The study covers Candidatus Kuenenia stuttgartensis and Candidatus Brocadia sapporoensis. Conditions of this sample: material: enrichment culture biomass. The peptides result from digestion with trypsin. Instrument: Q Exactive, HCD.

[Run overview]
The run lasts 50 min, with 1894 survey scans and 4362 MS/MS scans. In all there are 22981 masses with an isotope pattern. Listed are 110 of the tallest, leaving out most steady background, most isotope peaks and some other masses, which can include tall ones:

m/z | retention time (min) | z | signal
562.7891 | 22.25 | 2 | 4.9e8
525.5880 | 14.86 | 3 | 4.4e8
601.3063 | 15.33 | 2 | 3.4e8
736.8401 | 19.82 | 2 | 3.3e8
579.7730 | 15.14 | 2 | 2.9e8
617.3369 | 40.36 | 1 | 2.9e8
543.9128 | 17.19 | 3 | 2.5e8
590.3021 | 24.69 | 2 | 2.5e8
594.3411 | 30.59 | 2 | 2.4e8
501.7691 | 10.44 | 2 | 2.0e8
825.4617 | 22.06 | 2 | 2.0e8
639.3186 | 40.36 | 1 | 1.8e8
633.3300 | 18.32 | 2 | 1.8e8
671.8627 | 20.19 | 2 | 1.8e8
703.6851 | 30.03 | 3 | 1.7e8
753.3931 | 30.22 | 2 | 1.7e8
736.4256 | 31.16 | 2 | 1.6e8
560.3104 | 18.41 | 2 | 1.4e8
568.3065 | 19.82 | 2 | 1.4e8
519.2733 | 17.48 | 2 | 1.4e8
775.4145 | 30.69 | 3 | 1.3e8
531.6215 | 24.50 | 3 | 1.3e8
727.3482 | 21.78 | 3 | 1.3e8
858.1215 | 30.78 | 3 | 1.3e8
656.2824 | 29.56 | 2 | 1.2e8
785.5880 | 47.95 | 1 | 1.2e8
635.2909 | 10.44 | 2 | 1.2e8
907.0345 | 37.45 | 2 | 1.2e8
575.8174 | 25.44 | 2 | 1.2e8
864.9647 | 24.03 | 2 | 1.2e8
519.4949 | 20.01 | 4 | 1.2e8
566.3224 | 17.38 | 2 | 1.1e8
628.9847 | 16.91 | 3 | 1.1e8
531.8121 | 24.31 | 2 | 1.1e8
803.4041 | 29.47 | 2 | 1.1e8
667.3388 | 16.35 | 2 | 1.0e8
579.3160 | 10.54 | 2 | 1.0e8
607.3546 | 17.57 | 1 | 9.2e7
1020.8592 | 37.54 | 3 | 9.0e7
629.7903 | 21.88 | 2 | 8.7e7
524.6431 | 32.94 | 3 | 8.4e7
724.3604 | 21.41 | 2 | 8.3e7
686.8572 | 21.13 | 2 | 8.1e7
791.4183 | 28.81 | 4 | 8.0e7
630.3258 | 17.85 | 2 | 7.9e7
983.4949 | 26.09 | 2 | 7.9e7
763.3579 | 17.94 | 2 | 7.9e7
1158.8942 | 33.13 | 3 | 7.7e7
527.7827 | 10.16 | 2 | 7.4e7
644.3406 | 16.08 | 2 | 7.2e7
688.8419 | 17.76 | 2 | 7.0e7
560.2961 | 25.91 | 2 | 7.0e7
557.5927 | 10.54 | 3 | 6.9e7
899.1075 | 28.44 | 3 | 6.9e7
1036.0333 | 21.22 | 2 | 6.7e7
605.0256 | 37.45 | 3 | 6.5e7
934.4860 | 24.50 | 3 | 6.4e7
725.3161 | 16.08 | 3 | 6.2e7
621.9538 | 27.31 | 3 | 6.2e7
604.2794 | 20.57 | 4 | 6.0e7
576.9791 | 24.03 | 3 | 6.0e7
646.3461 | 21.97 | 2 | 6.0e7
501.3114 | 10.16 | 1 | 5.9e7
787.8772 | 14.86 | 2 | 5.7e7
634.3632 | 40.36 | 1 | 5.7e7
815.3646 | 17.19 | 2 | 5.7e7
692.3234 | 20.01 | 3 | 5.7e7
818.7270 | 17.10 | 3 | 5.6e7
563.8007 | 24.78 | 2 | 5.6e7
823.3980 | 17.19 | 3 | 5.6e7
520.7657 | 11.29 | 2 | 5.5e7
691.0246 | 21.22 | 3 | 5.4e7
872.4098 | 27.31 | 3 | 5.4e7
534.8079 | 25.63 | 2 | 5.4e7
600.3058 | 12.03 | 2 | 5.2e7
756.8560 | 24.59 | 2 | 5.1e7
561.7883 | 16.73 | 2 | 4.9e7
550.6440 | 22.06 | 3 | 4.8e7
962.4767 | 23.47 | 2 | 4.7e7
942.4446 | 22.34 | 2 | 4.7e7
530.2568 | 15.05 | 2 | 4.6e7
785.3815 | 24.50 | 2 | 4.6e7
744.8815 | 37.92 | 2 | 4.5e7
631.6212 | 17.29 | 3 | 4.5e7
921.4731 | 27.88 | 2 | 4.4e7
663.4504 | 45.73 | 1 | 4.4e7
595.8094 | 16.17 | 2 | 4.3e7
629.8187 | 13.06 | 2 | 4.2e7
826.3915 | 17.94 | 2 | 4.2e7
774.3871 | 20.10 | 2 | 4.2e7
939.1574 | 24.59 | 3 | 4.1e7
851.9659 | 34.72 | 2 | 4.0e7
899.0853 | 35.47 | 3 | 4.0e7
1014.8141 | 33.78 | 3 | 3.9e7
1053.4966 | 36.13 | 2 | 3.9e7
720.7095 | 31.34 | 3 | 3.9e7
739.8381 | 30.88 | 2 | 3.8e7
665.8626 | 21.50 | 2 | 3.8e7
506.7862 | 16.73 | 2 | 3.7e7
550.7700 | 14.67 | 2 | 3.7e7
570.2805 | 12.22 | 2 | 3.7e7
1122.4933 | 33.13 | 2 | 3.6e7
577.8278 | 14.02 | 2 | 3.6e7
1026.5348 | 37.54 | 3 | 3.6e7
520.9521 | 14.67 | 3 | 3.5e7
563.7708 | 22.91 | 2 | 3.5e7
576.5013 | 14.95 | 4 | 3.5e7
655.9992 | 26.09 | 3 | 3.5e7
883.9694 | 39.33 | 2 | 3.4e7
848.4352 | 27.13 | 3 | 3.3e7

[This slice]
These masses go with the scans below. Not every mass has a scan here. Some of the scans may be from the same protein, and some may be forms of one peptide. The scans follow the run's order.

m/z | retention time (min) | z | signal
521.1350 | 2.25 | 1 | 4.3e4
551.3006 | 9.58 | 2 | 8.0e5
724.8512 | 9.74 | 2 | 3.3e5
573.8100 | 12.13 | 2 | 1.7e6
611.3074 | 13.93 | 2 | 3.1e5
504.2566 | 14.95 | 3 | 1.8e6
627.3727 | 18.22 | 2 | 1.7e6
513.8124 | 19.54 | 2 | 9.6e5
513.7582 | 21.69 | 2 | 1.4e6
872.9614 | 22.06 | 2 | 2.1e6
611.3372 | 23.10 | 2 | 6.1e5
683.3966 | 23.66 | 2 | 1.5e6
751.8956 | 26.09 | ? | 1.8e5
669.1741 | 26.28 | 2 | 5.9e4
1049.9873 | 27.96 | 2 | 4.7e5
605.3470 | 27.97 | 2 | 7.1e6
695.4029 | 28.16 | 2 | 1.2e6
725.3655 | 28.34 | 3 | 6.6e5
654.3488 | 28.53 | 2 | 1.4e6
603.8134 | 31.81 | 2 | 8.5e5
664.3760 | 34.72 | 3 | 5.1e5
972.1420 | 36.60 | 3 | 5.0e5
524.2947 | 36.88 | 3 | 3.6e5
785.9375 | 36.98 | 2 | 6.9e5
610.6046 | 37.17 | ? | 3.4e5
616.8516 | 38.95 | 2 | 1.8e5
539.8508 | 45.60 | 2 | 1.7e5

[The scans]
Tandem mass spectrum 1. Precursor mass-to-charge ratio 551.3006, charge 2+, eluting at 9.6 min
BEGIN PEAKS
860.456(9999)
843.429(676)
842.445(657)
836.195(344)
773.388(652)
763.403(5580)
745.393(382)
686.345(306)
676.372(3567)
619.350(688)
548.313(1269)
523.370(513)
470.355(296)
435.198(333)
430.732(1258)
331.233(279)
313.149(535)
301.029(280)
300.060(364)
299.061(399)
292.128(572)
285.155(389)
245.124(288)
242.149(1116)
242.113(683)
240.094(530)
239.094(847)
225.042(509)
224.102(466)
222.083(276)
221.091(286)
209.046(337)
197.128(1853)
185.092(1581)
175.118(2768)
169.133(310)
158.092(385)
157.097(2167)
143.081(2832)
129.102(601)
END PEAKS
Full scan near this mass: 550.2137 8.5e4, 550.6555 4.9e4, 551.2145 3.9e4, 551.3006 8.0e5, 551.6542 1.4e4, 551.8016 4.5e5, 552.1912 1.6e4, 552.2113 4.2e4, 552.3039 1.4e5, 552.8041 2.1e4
Likeliest peptide: AAVPSGASTGKR
Confidence in the match: 0.99
Marked peaks: 143.081 -> b2, 157.097 -> internal-PS-CO, 158.092 -> y1-NH3, 169.133 -> internal-VP-CO, 175.118 -> y1, 185.092 -> internal-PS, 197.128 -> internal-VP, 224.102 -> internal-PSG-H2O, 242.113 -> internal-PSG, 242.149 -> b3, 313.149 -> internal-PSGA, 430.732 -> y9^2+, 548.313 -> y5, 619.350 -> y6, 676.372 -> y7, 745.393 -> y8-H2O, 763.403 -> y8, 842.445 -> y9-H2O, 843.429 -> y9-NH3, 860.456 -> y9

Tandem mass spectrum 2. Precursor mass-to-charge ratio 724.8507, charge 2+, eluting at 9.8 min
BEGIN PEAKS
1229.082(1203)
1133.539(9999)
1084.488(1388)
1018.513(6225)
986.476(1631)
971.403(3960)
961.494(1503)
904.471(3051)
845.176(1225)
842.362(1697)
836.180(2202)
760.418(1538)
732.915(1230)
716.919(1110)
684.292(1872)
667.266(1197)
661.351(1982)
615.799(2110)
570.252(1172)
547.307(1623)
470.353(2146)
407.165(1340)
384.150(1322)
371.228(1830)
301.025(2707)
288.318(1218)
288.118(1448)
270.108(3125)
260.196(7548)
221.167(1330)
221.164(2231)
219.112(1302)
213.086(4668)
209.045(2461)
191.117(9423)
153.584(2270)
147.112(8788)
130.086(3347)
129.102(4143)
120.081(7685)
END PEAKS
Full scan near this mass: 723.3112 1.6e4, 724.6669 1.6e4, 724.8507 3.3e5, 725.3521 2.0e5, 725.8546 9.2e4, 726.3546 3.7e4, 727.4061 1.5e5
Likeliest peptide: unidentified

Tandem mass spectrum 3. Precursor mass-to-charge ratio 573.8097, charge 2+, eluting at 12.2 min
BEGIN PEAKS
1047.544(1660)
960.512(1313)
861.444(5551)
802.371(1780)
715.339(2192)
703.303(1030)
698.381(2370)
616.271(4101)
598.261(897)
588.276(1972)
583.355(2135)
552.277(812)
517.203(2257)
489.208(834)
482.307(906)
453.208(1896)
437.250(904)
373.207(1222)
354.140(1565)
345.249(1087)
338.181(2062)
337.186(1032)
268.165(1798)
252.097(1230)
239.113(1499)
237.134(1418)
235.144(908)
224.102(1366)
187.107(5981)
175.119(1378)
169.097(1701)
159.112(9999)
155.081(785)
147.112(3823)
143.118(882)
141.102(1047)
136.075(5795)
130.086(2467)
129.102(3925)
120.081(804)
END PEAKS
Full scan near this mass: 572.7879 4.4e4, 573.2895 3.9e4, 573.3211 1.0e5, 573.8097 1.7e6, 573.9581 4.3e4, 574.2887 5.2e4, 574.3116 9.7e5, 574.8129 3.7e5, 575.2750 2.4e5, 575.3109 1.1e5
Likeliest peptide: VSVYDTHVVK
Confidence in the match: 0.99
Marked peaks: 129.102 -> y1-H2O, 130.086 -> y1-NH3, 136.075 -> immonium Y, 147.112 -> y1, 159.112 -> a2, 169.097 -> b2-H2O, 187.107 -> b2, 237.134 -> internal-HV, 239.113 -> internal-TH, 268.165 -> b3-H2O, 338.181 -> internal-THV, 345.249 -> y3, 354.140 -> internal-DTH, 437.250 -> internal-THVV, 453.208 -> internal-DTHV, 482.307 -> y4, 517.203 -> internal-YDTH, 583.355 -> y5, 698.381 -> y6, 802.371 -> b7, 861.444 -> y7, 960.512 -> y8, 1047.544 -> y9

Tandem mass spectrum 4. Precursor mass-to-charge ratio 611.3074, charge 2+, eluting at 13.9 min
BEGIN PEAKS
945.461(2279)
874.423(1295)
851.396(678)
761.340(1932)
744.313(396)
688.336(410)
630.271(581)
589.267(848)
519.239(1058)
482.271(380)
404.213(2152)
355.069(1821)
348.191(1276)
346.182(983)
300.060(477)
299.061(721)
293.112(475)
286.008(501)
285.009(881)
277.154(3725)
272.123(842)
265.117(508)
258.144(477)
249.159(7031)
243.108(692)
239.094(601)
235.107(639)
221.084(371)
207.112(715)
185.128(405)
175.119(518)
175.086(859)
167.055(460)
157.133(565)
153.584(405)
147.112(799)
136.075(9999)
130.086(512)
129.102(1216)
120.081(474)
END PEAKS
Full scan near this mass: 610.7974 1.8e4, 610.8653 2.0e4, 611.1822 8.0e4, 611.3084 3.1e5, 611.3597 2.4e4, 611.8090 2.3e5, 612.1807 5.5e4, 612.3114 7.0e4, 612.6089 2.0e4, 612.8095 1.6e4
Likeliest peptide: LYALNQDGAEK
Confidence in the match: 0.99
Marked peaks: 129.102 -> y1-H2O, 130.086 -> y1-NH3, 136.075 -> immonium Y, 147.112 -> y1, 157.133 -> internal-AL-CO, 185.128 -> internal-AL, 207.112 -> internal-YA-CO, 235.107 -> internal-YA, 243.108 -> internal-NQ, 249.159 -> a2, 258.144 -> y2-H2O, 277.154 -> b2, 348.191 -> b3, 404.213 -> y4, 519.239 -> y5, 630.271 -> y6-NH3, 744.313 -> y7-NH3, 761.340 -> y7, 874.423 -> y8, 945.461 -> y9

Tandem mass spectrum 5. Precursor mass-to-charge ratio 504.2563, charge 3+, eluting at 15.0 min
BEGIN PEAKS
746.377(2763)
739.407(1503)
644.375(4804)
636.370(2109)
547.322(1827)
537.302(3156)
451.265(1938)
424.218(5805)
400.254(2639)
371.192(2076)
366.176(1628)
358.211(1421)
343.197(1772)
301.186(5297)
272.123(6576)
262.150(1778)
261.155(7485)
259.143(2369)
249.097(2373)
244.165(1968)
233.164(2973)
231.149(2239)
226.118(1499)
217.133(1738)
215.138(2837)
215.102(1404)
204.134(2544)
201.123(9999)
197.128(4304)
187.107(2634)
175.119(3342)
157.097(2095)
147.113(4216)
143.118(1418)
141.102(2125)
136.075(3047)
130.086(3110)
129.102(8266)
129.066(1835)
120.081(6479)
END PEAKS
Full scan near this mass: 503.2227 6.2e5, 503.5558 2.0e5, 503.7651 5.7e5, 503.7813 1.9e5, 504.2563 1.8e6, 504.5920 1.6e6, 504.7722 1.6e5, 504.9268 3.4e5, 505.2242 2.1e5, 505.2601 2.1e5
Likeliest peptide: DLQHTGQSPFVGPK
Confidence in the match: 0.90
Marked peaks: 120.081 -> immonium F, 129.102 -> y1-H2O, 130.086 -> y1-NH3, 147.113 -> y1, 201.123 -> a2, 244.165 -> y2, 301.186 -> y3, 400.254 -> y4, 547.322 -> y5, 644.375 -> y6

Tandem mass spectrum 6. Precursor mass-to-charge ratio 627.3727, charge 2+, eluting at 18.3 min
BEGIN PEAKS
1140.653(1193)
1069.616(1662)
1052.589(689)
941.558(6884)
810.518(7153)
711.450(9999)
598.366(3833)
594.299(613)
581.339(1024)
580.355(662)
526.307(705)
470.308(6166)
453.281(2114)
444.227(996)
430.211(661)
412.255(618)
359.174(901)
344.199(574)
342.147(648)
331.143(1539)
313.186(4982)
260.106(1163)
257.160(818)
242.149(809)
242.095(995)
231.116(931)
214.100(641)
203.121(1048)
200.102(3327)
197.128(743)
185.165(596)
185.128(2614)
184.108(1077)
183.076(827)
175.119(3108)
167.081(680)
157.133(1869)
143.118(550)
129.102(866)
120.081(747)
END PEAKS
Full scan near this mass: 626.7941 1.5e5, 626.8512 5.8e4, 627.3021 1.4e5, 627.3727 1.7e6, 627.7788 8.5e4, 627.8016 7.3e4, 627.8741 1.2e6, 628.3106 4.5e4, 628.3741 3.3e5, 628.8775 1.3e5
Likeliest peptide: IAQMVIQPVVR
Confidence in the match: 0.99
Marked peaks: 157.133 -> a2, 175.119 -> y1, 185.128 -> b2, 197.128 -> internal-PV, 200.102 -> internal-AQ, 203.121 -> internal-MV-CO, 231.116 -> internal-MV, 242.149 -> internal-IQ, 257.160 -> y2-NH3, 260.106 -> internal-QM, 313.186 -> b3, 331.143 -> internal-AQM, 344.199 -> internal-MVI, 359.174 -> internal-QMV, 430.211 -> internal-AQMV, 444.227 -> b4, 453.281 -> y4-NH3, 470.308 -> y4, 581.339 -> y5-NH3, 598.366 -> y5, 711.450 -> y6, 810.518 -> y7, 941.558 -> y8, 1052.589 -> y9-NH3, 1069.616 -> y9, 1140.653 -> y10

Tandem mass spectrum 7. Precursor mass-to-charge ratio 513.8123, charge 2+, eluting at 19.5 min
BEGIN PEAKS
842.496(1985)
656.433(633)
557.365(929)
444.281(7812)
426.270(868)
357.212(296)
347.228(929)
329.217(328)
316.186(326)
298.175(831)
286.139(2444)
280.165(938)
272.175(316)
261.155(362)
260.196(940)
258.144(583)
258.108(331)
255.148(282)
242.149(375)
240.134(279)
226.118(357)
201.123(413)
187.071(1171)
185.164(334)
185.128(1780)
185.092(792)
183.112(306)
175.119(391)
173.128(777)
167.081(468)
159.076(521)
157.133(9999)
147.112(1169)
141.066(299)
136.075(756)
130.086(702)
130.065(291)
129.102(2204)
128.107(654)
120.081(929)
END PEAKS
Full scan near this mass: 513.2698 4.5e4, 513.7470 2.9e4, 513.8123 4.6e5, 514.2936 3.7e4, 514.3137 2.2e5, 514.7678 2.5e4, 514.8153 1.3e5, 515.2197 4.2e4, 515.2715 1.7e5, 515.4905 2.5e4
Likeliest peptide: AIGEVIPSLK
Confidence in the match: 0.99
Marked peaks: 129.102 -> y1-H2O, 130.086 -> y1-NH3, 147.112 -> y1, 157.133 -> a2, 159.076 -> internal-GE-CO, 167.081 -> internal-PS-H2O, 173.128 -> internal-SL-CO, 183.112 -> internal-SL-H2O, 185.092 -> internal-PS, 185.128 -> b2, 187.071 -> internal-GE, 201.123 -> internal-SL, 242.149 -> b3, 260.196 -> y2, 280.165 -> internal-IPS-H2O, 286.139 -> internal-GEV, 298.175 -> internal-IPS, 329.217 -> y3-H2O, 347.228 -> y3, 426.270 -> y4-H2O, 444.281 -> y4, 557.365 -> y5, 656.433 -> y6, 842.496 -> y8

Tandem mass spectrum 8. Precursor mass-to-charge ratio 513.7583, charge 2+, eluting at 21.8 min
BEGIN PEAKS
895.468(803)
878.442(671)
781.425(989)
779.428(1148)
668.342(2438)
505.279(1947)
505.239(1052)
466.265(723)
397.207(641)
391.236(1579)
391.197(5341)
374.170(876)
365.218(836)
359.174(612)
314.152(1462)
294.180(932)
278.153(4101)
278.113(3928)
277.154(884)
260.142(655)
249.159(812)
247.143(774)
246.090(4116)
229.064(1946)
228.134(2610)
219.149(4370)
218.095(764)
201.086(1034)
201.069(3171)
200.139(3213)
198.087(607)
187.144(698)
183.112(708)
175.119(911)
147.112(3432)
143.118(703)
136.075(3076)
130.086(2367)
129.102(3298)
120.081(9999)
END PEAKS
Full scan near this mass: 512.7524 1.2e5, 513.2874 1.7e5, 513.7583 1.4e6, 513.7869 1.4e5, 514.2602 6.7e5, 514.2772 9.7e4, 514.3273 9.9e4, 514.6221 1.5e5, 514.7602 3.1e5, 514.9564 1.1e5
Likeliest peptide: MNIYNIMK
Confidence in the match: 0.99
Marked peaks: 129.102 -> y1-H2O, 130.086 -> y1-NH3, 136.075 -> immonium Y, 147.112 -> y1, 218.095 -> a2, 229.064 -> b2-NH3, 246.090 -> b2, 260.142 -> y2-H2O, 278.153 -> y2, 359.174 -> b3, 391.197 -> internal-NIY, 391.236 -> y3, 505.239 -> precursor-NH3^2+, 505.279 -> y4, 668.342 -> y5, 781.425 -> y6, 878.442 -> y7-NH3, 895.468 -> y7

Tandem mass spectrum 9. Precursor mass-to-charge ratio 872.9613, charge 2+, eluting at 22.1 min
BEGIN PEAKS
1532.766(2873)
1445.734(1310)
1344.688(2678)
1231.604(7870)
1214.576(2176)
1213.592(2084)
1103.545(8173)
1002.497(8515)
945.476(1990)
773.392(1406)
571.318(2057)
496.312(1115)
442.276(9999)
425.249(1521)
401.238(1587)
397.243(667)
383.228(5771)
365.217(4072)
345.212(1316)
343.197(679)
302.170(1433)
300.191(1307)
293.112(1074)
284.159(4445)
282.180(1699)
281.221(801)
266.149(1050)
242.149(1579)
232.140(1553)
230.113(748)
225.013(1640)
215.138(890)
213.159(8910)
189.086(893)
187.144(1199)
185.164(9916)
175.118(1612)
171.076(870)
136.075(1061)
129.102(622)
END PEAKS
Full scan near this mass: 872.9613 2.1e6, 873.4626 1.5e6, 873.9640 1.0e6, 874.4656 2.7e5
Likeliest peptide: ISVTPPTEMENGLTKK
Confidence in the match: 0.55
Marked peaks: 129.102 -> y1-H2O, 282.180 -> b3-H2O, 300.191 -> b3, 383.228 -> b4-H2O, 401.238 -> b4, 1344.688 -> y12, 1445.734 -> y13

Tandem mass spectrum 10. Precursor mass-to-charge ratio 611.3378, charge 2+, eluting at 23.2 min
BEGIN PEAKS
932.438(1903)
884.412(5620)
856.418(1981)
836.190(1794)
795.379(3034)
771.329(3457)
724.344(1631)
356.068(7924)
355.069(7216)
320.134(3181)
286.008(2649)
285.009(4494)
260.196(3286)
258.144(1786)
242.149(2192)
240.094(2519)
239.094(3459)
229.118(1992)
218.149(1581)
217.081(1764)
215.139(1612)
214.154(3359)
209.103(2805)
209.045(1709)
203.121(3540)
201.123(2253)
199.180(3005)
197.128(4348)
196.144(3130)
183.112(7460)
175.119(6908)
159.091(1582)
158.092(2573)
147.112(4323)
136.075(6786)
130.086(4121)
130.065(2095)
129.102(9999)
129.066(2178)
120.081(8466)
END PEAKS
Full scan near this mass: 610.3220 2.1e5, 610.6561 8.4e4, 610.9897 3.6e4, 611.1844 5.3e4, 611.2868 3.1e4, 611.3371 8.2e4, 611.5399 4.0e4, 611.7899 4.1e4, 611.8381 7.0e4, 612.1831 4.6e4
Likeliest peptide: QLVGQFSAMIK
Confidence in the match: 0.90
Marked peaks: 120.081 -> immonium F, 129.102 -> y1-H2O, 130.086 -> y1-NH3, 147.112 -> y1, 214.154 -> a2, 242.149 -> b2, 260.196 -> y2

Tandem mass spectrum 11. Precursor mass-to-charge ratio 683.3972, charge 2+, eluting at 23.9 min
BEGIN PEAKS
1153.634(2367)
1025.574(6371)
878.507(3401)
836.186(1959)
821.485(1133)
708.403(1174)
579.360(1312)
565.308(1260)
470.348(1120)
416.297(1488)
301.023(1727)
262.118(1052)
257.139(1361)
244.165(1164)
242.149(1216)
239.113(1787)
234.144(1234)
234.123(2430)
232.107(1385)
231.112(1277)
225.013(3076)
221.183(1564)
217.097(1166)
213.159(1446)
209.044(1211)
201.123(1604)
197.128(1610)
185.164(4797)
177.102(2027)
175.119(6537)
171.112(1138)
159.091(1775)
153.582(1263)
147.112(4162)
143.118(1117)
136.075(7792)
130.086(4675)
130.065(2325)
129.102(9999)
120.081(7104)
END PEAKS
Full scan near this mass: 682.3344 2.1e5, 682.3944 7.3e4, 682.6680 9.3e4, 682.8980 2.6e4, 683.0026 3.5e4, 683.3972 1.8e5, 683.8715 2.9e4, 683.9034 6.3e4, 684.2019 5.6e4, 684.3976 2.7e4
Likeliest peptide: VLQFGLEYLKR
Confidence in the match: 0.99
Marked peaks: 120.081 -> immonium F, 136.075 -> immonium Y, 143.118 -> internal-GL-CO, 171.112 -> internal-GL, 175.119 -> y1, 185.164 -> a2, 213.159 -> b2, 242.149 -> internal-LQ, 416.297 -> y3, 579.360 -> y4, 708.403 -> y5, 821.485 -> y6, 878.507 -> y7, 1025.574 -> y8, 1153.634 -> y9

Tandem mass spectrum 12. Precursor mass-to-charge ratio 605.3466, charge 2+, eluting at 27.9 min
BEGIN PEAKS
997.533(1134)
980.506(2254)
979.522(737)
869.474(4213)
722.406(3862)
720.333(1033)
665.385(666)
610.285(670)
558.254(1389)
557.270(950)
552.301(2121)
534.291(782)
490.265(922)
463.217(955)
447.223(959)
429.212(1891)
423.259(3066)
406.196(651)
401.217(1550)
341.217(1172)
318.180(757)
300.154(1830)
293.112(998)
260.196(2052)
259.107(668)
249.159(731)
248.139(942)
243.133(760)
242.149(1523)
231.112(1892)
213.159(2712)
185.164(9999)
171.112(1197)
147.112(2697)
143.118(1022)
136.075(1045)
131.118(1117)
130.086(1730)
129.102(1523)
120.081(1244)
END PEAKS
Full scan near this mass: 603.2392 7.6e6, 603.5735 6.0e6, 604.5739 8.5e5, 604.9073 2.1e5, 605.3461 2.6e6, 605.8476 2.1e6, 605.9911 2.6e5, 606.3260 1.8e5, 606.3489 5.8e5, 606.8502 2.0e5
Relative to scan 11, this peptide measures about 156.10 Da lighter. Recurring here: that scan's b2. Shifted by that mass: that scan's y3 to 260.196 (y2 here), y4 to 423.259 (y3 here), y5 to 552.301 (y4 here), y6 to 665.385 (y5 here), y7 to 722.406 (y6 here).
Likeliest peptide: VLQFGLEYLK
Confidence in the match: 0.99
Marked peaks: 120.081 -> immonium F, 129.102 -> y1-H2O, 130.086 -> y1-NH3, 136.075 -> immonium Y, 143.118 -> internal-GL-CO, 147.112 -> y1, 171.112 -> internal-GL, 185.164 -> a2, 213.159 -> b2, 242.149 -> internal-LQ, 243.133 -> internal-LE, 260.196 -> y2, 293.112 -> internal-EY, 300.154 -> internal-GLE, 318.180 -> internal-FGL, 341.217 -> b3, 406.196 -> internal-LEY, 423.259 -> y3, 447.223 -> internal-FGLE, 463.217 -> internal-GLEY, 490.265 -> y8-H2O^2+, 534.291 -> y4-H2O, 552.301 -> y4, 665.385 -> y5, 722.406 -> y6, 869.474 -> y7, 979.522 -> y8-H2O, 980.506 -> y8-NH3, 997.533 -> y8

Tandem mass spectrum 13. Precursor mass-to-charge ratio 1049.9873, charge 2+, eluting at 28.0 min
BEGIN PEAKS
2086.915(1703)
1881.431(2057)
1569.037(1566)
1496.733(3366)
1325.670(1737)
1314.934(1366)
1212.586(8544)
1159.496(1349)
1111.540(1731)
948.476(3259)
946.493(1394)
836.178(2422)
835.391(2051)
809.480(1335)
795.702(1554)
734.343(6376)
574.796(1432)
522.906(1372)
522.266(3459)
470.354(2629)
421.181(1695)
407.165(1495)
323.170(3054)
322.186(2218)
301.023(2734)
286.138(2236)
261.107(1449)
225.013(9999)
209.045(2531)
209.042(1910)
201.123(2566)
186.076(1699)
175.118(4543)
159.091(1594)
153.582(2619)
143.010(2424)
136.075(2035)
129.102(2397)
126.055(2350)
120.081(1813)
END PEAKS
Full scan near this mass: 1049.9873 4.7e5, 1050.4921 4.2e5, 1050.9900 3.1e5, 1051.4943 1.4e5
Likeliest peptide: EVGMGEGNITYLTPDAEFR
Confidence in the match: 0.99
Marked peaks: 120.081 -> immonium F, 136.075 -> immonium Y, 175.118 -> y1, 201.123 -> a2, 286.138 -> b3, 322.186 -> y2, 522.266 -> y4, 734.343 -> y6, 835.391 -> y7, 948.476 -> y8, 1111.540 -> y9, 1212.586 -> y10, 1325.670 -> y11, 1496.733 -> y13

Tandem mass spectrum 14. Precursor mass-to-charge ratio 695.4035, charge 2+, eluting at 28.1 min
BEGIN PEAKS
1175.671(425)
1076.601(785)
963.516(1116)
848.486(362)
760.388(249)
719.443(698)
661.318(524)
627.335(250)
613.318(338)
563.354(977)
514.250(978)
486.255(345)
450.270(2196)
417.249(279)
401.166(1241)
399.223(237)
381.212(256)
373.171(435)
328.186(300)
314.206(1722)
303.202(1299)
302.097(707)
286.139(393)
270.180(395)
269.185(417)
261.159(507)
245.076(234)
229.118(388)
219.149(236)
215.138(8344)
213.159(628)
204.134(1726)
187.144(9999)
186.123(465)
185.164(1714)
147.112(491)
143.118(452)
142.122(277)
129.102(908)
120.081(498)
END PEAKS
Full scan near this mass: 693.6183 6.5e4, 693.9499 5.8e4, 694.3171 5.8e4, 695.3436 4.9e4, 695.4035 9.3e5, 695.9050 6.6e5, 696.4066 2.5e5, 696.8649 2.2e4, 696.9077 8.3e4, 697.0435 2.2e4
Likeliest peptide: TLVIDEGVIFVGK
Confidence in the match: 0.99
Marked peaks: 120.081 -> immonium F, 129.102 -> y1-H2O, 147.112 -> y1, 185.164 -> internal-LV-CO, 186.123 -> y2-H2O, 187.144 -> a2, 204.134 -> y2, 213.159 -> internal-LV, 215.138 -> b2, 229.118 -> internal-ID, 245.076 -> internal-DE, 261.159 -> internal-IF, 270.180 -> internal-GVI, 286.139 -> internal-EGV, 302.097 -> internal-DEG, 303.202 -> y3, 314.206 -> b3, 328.186 -> internal-VID, 399.223 -> internal-EGVI, 401.166 -> internal-DEGV, 417.249 -> internal-GVIF, 450.270 -> y4, 563.354 -> y5, 719.443 -> y7, 848.486 -> y8, 963.516 -> y9, 1076.601 -> y10, 1175.671 -> y11

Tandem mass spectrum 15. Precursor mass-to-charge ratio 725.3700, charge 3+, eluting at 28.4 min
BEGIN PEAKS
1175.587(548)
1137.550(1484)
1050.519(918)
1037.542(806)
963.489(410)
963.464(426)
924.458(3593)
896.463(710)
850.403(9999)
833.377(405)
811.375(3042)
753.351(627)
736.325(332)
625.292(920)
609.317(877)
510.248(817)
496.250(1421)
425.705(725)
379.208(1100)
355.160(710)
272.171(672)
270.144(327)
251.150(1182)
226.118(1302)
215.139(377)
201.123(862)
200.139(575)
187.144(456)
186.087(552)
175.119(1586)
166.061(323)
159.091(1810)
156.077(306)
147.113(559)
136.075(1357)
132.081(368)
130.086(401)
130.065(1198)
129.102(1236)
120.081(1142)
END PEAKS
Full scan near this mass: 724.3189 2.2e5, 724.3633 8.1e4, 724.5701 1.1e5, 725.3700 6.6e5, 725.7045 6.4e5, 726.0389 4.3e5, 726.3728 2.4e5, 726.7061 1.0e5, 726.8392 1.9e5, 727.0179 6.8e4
Likeliest peptide: LHQMVSDLISSLPQESAYR
Confidence in the match: 0.99
Marked peaks: 136.075 -> immonium Y, 175.119 -> y1, 201.123 -> internal-IS, 226.118 -> internal-PQ, 251.150 -> b2, 355.160 -> internal-PQE, 379.208 -> b3, 425.705 -> y7^2+, 496.250 -> y4, 510.248 -> b4, 609.317 -> b5, 625.292 -> y5, 736.325 -> y6-NH3, 753.351 -> y6, 811.375 -> b7, 833.377 -> y7-NH3, 850.403 -> y7, 896.463 -> a8, 924.458 -> b8, 963.489 -> y8, 1037.542 -> b9, 1050.519 -> y9, 1137.550 -> y10

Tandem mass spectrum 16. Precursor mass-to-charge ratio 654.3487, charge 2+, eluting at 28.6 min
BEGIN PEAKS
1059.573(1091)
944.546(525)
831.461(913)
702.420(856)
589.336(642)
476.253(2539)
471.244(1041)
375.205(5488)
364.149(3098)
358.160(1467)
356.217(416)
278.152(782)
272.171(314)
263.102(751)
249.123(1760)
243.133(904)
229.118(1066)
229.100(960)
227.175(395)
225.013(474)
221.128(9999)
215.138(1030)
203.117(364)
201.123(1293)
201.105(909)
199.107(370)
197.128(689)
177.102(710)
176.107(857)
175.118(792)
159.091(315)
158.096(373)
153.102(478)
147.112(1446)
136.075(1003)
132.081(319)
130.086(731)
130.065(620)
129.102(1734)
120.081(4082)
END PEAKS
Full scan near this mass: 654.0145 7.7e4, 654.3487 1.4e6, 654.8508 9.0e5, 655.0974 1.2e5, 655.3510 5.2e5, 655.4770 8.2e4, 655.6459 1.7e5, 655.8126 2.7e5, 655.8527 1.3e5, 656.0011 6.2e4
Likeliest peptide: TFDLEIITPMK
Confidence in the match: 0.99
Marked peaks: 120.081 -> immonium F, 129.102 -> y1-H2O, 130.086 -> y1-NH3, 147.112 -> y1, 197.128 -> internal-IT-H2O, 199.107 -> internal-TP, 201.105 -> internal-PM-CO, 201.123 -> internal-DL-CO, 215.138 -> internal-IT, 221.128 -> a2, 227.175 -> internal-II, 229.100 -> internal-PM, 229.118 -> internal-DL, 243.133 -> internal-LE, 249.123 -> b2, 263.102 -> internal-FD, 278.152 -> y2, 356.217 -> internal-LEI, 358.160 -> internal-DLE, 364.149 -> b3, 375.205 -> y3, 471.244 -> internal-DLEI, 476.253 -> y4, 589.336 -> y5, 702.420 -> y6, 831.461 -> y7, 944.546 -> y8, 1059.573 -> y9

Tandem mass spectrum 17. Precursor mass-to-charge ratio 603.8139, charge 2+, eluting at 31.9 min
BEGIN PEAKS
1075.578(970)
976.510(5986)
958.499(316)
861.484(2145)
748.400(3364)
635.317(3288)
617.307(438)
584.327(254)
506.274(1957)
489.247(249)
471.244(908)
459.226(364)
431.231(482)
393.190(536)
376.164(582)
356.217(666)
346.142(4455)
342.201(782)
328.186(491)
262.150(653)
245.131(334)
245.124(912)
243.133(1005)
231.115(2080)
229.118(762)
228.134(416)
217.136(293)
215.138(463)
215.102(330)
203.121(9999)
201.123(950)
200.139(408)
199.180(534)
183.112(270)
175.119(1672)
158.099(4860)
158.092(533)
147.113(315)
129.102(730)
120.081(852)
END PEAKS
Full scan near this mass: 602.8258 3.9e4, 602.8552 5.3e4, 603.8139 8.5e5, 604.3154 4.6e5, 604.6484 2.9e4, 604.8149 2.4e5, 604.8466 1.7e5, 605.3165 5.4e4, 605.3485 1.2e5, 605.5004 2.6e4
Likeliest peptide: MVDLIELMSR
Confidence in the match: 0.99
Marked peaks: 158.092 -> y1-NH3, 175.119 -> y1, 201.123 -> internal-DL-CO, 203.121 -> a2, 215.102 -> internal-VD, 215.138 -> internal-IE-CO, 217.136 -> internal-LM-CO, 229.118 -> internal-DL, 231.115 -> b2, 243.133 -> internal-IE, 245.124 -> y2-NH3, 245.131 -> internal-LM, 262.150 -> y2, 328.186 -> internal-VDL, 342.201 -> internal-DLI, 346.142 -> b3, 356.217 -> internal-LIE, 376.164 -> y3-NH3, 393.190 -> y3, 431.231 -> a4, 459.226 -> b4, 471.244 -> internal-DLIE, 489.247 -> y4-NH3, 506.274 -> y4, 617.307 -> y5-H2O, 635.317 -> y5, 748.400 -> y6, 861.484 -> y7, 958.499 -> y8-H2O, 976.510 -> y8, 1075.578 -> y9

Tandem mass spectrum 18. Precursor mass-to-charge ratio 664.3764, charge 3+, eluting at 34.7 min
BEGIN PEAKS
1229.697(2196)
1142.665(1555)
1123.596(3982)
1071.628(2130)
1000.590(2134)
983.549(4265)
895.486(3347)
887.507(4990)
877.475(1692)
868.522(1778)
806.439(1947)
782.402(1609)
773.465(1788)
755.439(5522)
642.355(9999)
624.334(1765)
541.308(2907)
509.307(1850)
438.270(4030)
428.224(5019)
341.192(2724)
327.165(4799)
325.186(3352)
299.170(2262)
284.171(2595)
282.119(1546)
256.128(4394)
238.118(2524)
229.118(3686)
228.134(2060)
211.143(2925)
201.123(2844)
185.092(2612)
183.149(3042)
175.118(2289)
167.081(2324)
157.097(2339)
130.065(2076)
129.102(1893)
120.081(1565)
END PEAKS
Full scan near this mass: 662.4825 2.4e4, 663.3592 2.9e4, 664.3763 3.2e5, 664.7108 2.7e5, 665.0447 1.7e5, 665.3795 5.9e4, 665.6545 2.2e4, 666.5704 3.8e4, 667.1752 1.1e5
Likeliest peptide: IPINLADSAIDLLTLSGHK
Confidence in the match: 0.98
Marked peaks: 129.102 -> y1-H2O, 183.149 -> a2, 201.123 -> internal-LS, 211.143 -> b2, 228.134 -> internal-IN, 229.118 -> internal-ID, 282.119 -> internal-SGH, 284.171 -> y2, 299.170 -> internal-NLA, 325.186 -> internal-PIN, 341.192 -> y3, 428.224 -> y4, 438.270 -> b4, 509.307 -> internal-PINLA, 541.308 -> y5, 624.334 -> internal-PINLAD, 642.355 -> y6, 755.439 -> y7, 806.439 -> b8-H2O, 868.522 -> y8, 877.475 -> b9-H2O, 895.486 -> b9, 983.549 -> y9, 1123.596 -> b11

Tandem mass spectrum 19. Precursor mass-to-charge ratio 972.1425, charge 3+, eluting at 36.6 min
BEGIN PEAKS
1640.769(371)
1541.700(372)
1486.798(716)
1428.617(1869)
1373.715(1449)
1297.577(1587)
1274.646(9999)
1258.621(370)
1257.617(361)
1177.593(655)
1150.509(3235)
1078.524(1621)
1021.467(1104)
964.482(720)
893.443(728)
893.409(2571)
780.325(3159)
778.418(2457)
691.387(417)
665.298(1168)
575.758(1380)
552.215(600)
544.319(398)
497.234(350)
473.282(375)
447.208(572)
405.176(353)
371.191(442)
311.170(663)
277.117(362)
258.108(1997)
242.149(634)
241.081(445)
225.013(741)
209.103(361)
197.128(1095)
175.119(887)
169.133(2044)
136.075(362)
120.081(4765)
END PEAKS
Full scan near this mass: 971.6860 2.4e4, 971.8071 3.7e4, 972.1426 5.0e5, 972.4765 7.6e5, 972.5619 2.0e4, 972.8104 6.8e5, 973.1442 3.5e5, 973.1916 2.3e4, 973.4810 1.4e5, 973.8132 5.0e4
Likeliest peptide: HADNNLDIQEFMIVPVNADSFANALR
Confidence in the match: 0.99
Marked peaks: 120.081 -> immonium F, 169.133 -> internal-VP-CO, 175.119 -> y1, 197.128 -> internal-VP, 209.103 -> b2, 242.149 -> internal-IQ, 258.108 -> internal-QE, 277.117 -> internal-EF, 311.170 -> internal-PVN, 371.191 -> internal-IQE, 405.176 -> internal-QEF, 447.208 -> b8^2+, 473.282 -> y4, 497.234 -> internal-PVNAD, 544.319 -> y5, 552.215 -> b5, 575.758 -> b10^2+, 665.298 -> b6, 691.387 -> y6, 778.418 -> y7, 780.325 -> b7, 893.409 -> b8, 893.443 -> y8, 964.482 -> y9, 1021.467 -> b9, 1078.524 -> y10, 1150.509 -> b10, 1177.593 -> y11, 1257.617 -> y12-NH3, 1258.621 -> y12-NH3 iso1, 1274.646 -> y12, 1297.577 -> b11, 1373.715 -> y13, 1428.617 -> b12, 1486.798 -> y14, 1541.700 -> b13, 1640.769 -> b14

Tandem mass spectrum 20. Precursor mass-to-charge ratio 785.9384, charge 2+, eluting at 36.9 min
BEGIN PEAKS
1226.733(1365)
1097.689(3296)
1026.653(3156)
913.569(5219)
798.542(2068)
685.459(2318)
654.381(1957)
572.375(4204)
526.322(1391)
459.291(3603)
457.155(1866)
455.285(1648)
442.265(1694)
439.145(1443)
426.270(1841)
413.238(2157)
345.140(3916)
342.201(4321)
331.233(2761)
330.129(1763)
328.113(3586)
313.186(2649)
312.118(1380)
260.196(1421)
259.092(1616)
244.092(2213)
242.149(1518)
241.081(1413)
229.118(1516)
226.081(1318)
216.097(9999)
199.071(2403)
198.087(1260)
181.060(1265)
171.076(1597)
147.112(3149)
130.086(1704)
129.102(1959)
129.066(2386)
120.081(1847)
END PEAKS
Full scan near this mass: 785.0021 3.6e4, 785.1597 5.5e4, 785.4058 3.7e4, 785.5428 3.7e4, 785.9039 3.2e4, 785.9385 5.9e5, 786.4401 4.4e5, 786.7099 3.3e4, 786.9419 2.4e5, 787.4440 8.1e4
Likeliest peptide: TNEEAIDLILQAIK
Confidence in the match: 0.99
Marked peaks: 129.102 -> y1-H2O, 130.086 -> y1-NH3, 147.112 -> y1, 198.087 -> b2-H2O, 199.071 -> b2-NH3, 216.097 -> b2, 226.081 -> internal-NE-H2O, 229.118 -> internal-ID, 241.081 -> internal-EE-H2O, 242.149 -> internal-LQ, 244.092 -> internal-NE, 259.092 -> internal-EE, 260.196 -> y2, 312.118 -> internal-EEA-H2O, 313.186 -> internal-LQA, 328.113 -> b3-NH3, 330.129 -> internal-EEA, 331.233 -> y3, 342.201 -> internal-IDL, 345.140 -> b3, 413.238 -> internal-AIDL, 426.270 -> internal-ILQA, 442.265 -> y4-NH3, 455.285 -> internal-IDLI, 457.155 -> b4-NH3, 459.291 -> y4, 572.375 -> y5, 685.459 -> y6, 798.542 -> y7, 913.569 -> y8, 1026.653 -> y9, 1097.689 -> y10, 1226.733 -> y11

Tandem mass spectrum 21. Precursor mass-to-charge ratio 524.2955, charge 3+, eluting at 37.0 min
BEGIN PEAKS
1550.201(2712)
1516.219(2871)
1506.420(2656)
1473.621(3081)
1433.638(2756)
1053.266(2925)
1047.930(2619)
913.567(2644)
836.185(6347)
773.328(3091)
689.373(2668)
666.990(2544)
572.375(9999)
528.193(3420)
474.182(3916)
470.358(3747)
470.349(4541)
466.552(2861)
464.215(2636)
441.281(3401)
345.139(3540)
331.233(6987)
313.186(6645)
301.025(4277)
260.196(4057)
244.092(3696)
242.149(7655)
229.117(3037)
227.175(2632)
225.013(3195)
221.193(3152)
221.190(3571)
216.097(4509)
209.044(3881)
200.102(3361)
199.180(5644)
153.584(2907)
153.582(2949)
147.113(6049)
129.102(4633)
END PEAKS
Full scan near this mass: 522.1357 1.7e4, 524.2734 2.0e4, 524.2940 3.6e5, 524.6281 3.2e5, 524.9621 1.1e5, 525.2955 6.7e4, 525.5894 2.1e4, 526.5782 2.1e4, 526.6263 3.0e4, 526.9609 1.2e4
Same neutral mass as scan 20, at another charge and at about the same time. Shared peaks include that scan's b2, b3, y1, y2, y3, y5 and y8.
Likeliest peptide: TNEEAIDLILQAIK
Confidence in the match: 0.99
Marked peaks: 129.102 -> y1-H2O, 147.113 -> y1, 216.097 -> b2, 260.196 -> y2, 313.186 -> internal-LQA, 331.233 -> y3, 345.139 -> b3, 441.281 -> y4-H2O, 474.182 -> b4, 528.193 -> b5-NH3, 572.375 -> y5, 773.328 -> b7, 913.567 -> y8

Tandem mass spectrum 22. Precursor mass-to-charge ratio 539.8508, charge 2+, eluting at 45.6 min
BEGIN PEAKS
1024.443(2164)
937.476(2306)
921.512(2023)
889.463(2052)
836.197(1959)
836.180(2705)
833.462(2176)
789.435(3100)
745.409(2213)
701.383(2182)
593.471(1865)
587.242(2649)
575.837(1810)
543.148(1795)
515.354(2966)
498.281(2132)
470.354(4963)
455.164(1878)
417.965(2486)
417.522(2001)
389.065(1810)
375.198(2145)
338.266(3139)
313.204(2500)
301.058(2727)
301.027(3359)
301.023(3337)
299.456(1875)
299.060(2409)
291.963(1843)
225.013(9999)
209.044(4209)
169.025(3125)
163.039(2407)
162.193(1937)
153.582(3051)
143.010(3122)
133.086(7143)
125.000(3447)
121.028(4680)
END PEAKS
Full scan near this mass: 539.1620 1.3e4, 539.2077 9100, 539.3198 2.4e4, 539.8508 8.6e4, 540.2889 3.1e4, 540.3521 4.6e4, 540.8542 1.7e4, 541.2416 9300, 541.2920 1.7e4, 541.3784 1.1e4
Likeliest peptide: unassigned

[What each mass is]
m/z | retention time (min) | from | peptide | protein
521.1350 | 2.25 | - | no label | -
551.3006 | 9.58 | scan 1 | AAVPSGASTGKR | eno
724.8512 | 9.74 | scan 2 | no label | -
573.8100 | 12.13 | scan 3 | VSVYDTHVVK | DUF2024 domain-containing protein (Q1PV11)
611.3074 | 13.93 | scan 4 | LYALNQDGAEK | Cell surface protein (A0A2C9CHV5)
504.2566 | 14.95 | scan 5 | DLQHTGQSPFVGPK | Cell surface protein (A0A2C9CHV5)
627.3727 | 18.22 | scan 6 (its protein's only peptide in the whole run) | IAQMVIQPVVR | dut (rests on one peptide)
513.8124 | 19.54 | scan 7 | AIGEVIPSLK | Gap
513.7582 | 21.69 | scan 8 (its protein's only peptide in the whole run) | MNIYNIMK | Putative NADH dehydrogenase/NAD(P)H nitroreductase (Q1Q3C3) (rests on one peptide)
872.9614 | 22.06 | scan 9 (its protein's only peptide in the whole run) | ISVTPPTEMENGLTKK (uncertain) | phospholipase D (Q1PXI0), if the peptide is right (rests on one peptide)
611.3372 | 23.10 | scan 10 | QLVGQFSAMIK | rplF
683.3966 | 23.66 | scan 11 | VLQFGLEYLKR | DUF2024 domain-containing protein (Q1PV11)
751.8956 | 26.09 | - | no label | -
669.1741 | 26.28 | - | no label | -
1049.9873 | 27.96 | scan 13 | EVGMGEGNITYLTPDAEFR | Polymer-forming cytoskeletal (A0A6G7GVB6)
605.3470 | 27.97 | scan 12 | VLQFGLEYLK | DUF2024 domain-containing protein (Q1PV11)
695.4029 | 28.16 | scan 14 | TLVIDEGVIFVGK | Polymer-forming cytoskeletal (A0A6G7GVB6)
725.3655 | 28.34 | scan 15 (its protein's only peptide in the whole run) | LHQMVSDLISSLPQESAYR | atpG (rests on one peptide)
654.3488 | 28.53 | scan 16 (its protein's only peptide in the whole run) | TFDLEIITPMK | atpC (rests on one peptide)
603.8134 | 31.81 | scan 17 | MVDLIELMSR | Gap
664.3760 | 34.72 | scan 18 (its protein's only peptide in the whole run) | IPINLADSAIDLLTLSGHK | nifS (rests on one peptide)
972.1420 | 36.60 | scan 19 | HADNNLDIQEFMIVPVNADSFANALR | eno
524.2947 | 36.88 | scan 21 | TNEEAIDLILQAIK | eno
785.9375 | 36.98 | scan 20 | TNEEAIDLILQAIK | eno
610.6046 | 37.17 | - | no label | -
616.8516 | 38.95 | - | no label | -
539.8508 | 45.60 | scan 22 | no label | -

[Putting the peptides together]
- Scans 1, 19, 20 and 21: 3 peptides of Enolase (eno, Q1PYT0, Kuenenia stuttgartiensis). These scans cover residues 35-46, 156-181 and 215-228 of its 430 residues.
- Scans 3, 11 and 12: 3 peptides of DUF2024 domain-containing protein (KsCSTR_01400, Q1PV11, Kuenenia stuttgartiensis). These scans cover residues 3-12 and 33-43 of its 86 residues.
- Scans 4 and 5: 2 peptides of Cell surface protein (yxaL_3, A0A2C9CHV5, Kuenenia stuttgartiensis). These scans cover residues 41-54 and 89-99 of its 388 residues.
- Scans 7 and 17: 2 peptides of Glyceraldehyde-3-phosphate dehydrogenase (Gap, Q1PZ82, Kuenenia stuttgartiensis). These scans cover residues 215-224 and 323-332 of its 333 residues.
- Scans 13 and 14: 2 peptides of Polymer-forming cytoskeletal (KsCSTR_41370, A0A6G7GVB6, Kuenenia stuttgartiensis). These scans cover residues 24-42 and 117-129 of its 153 residues.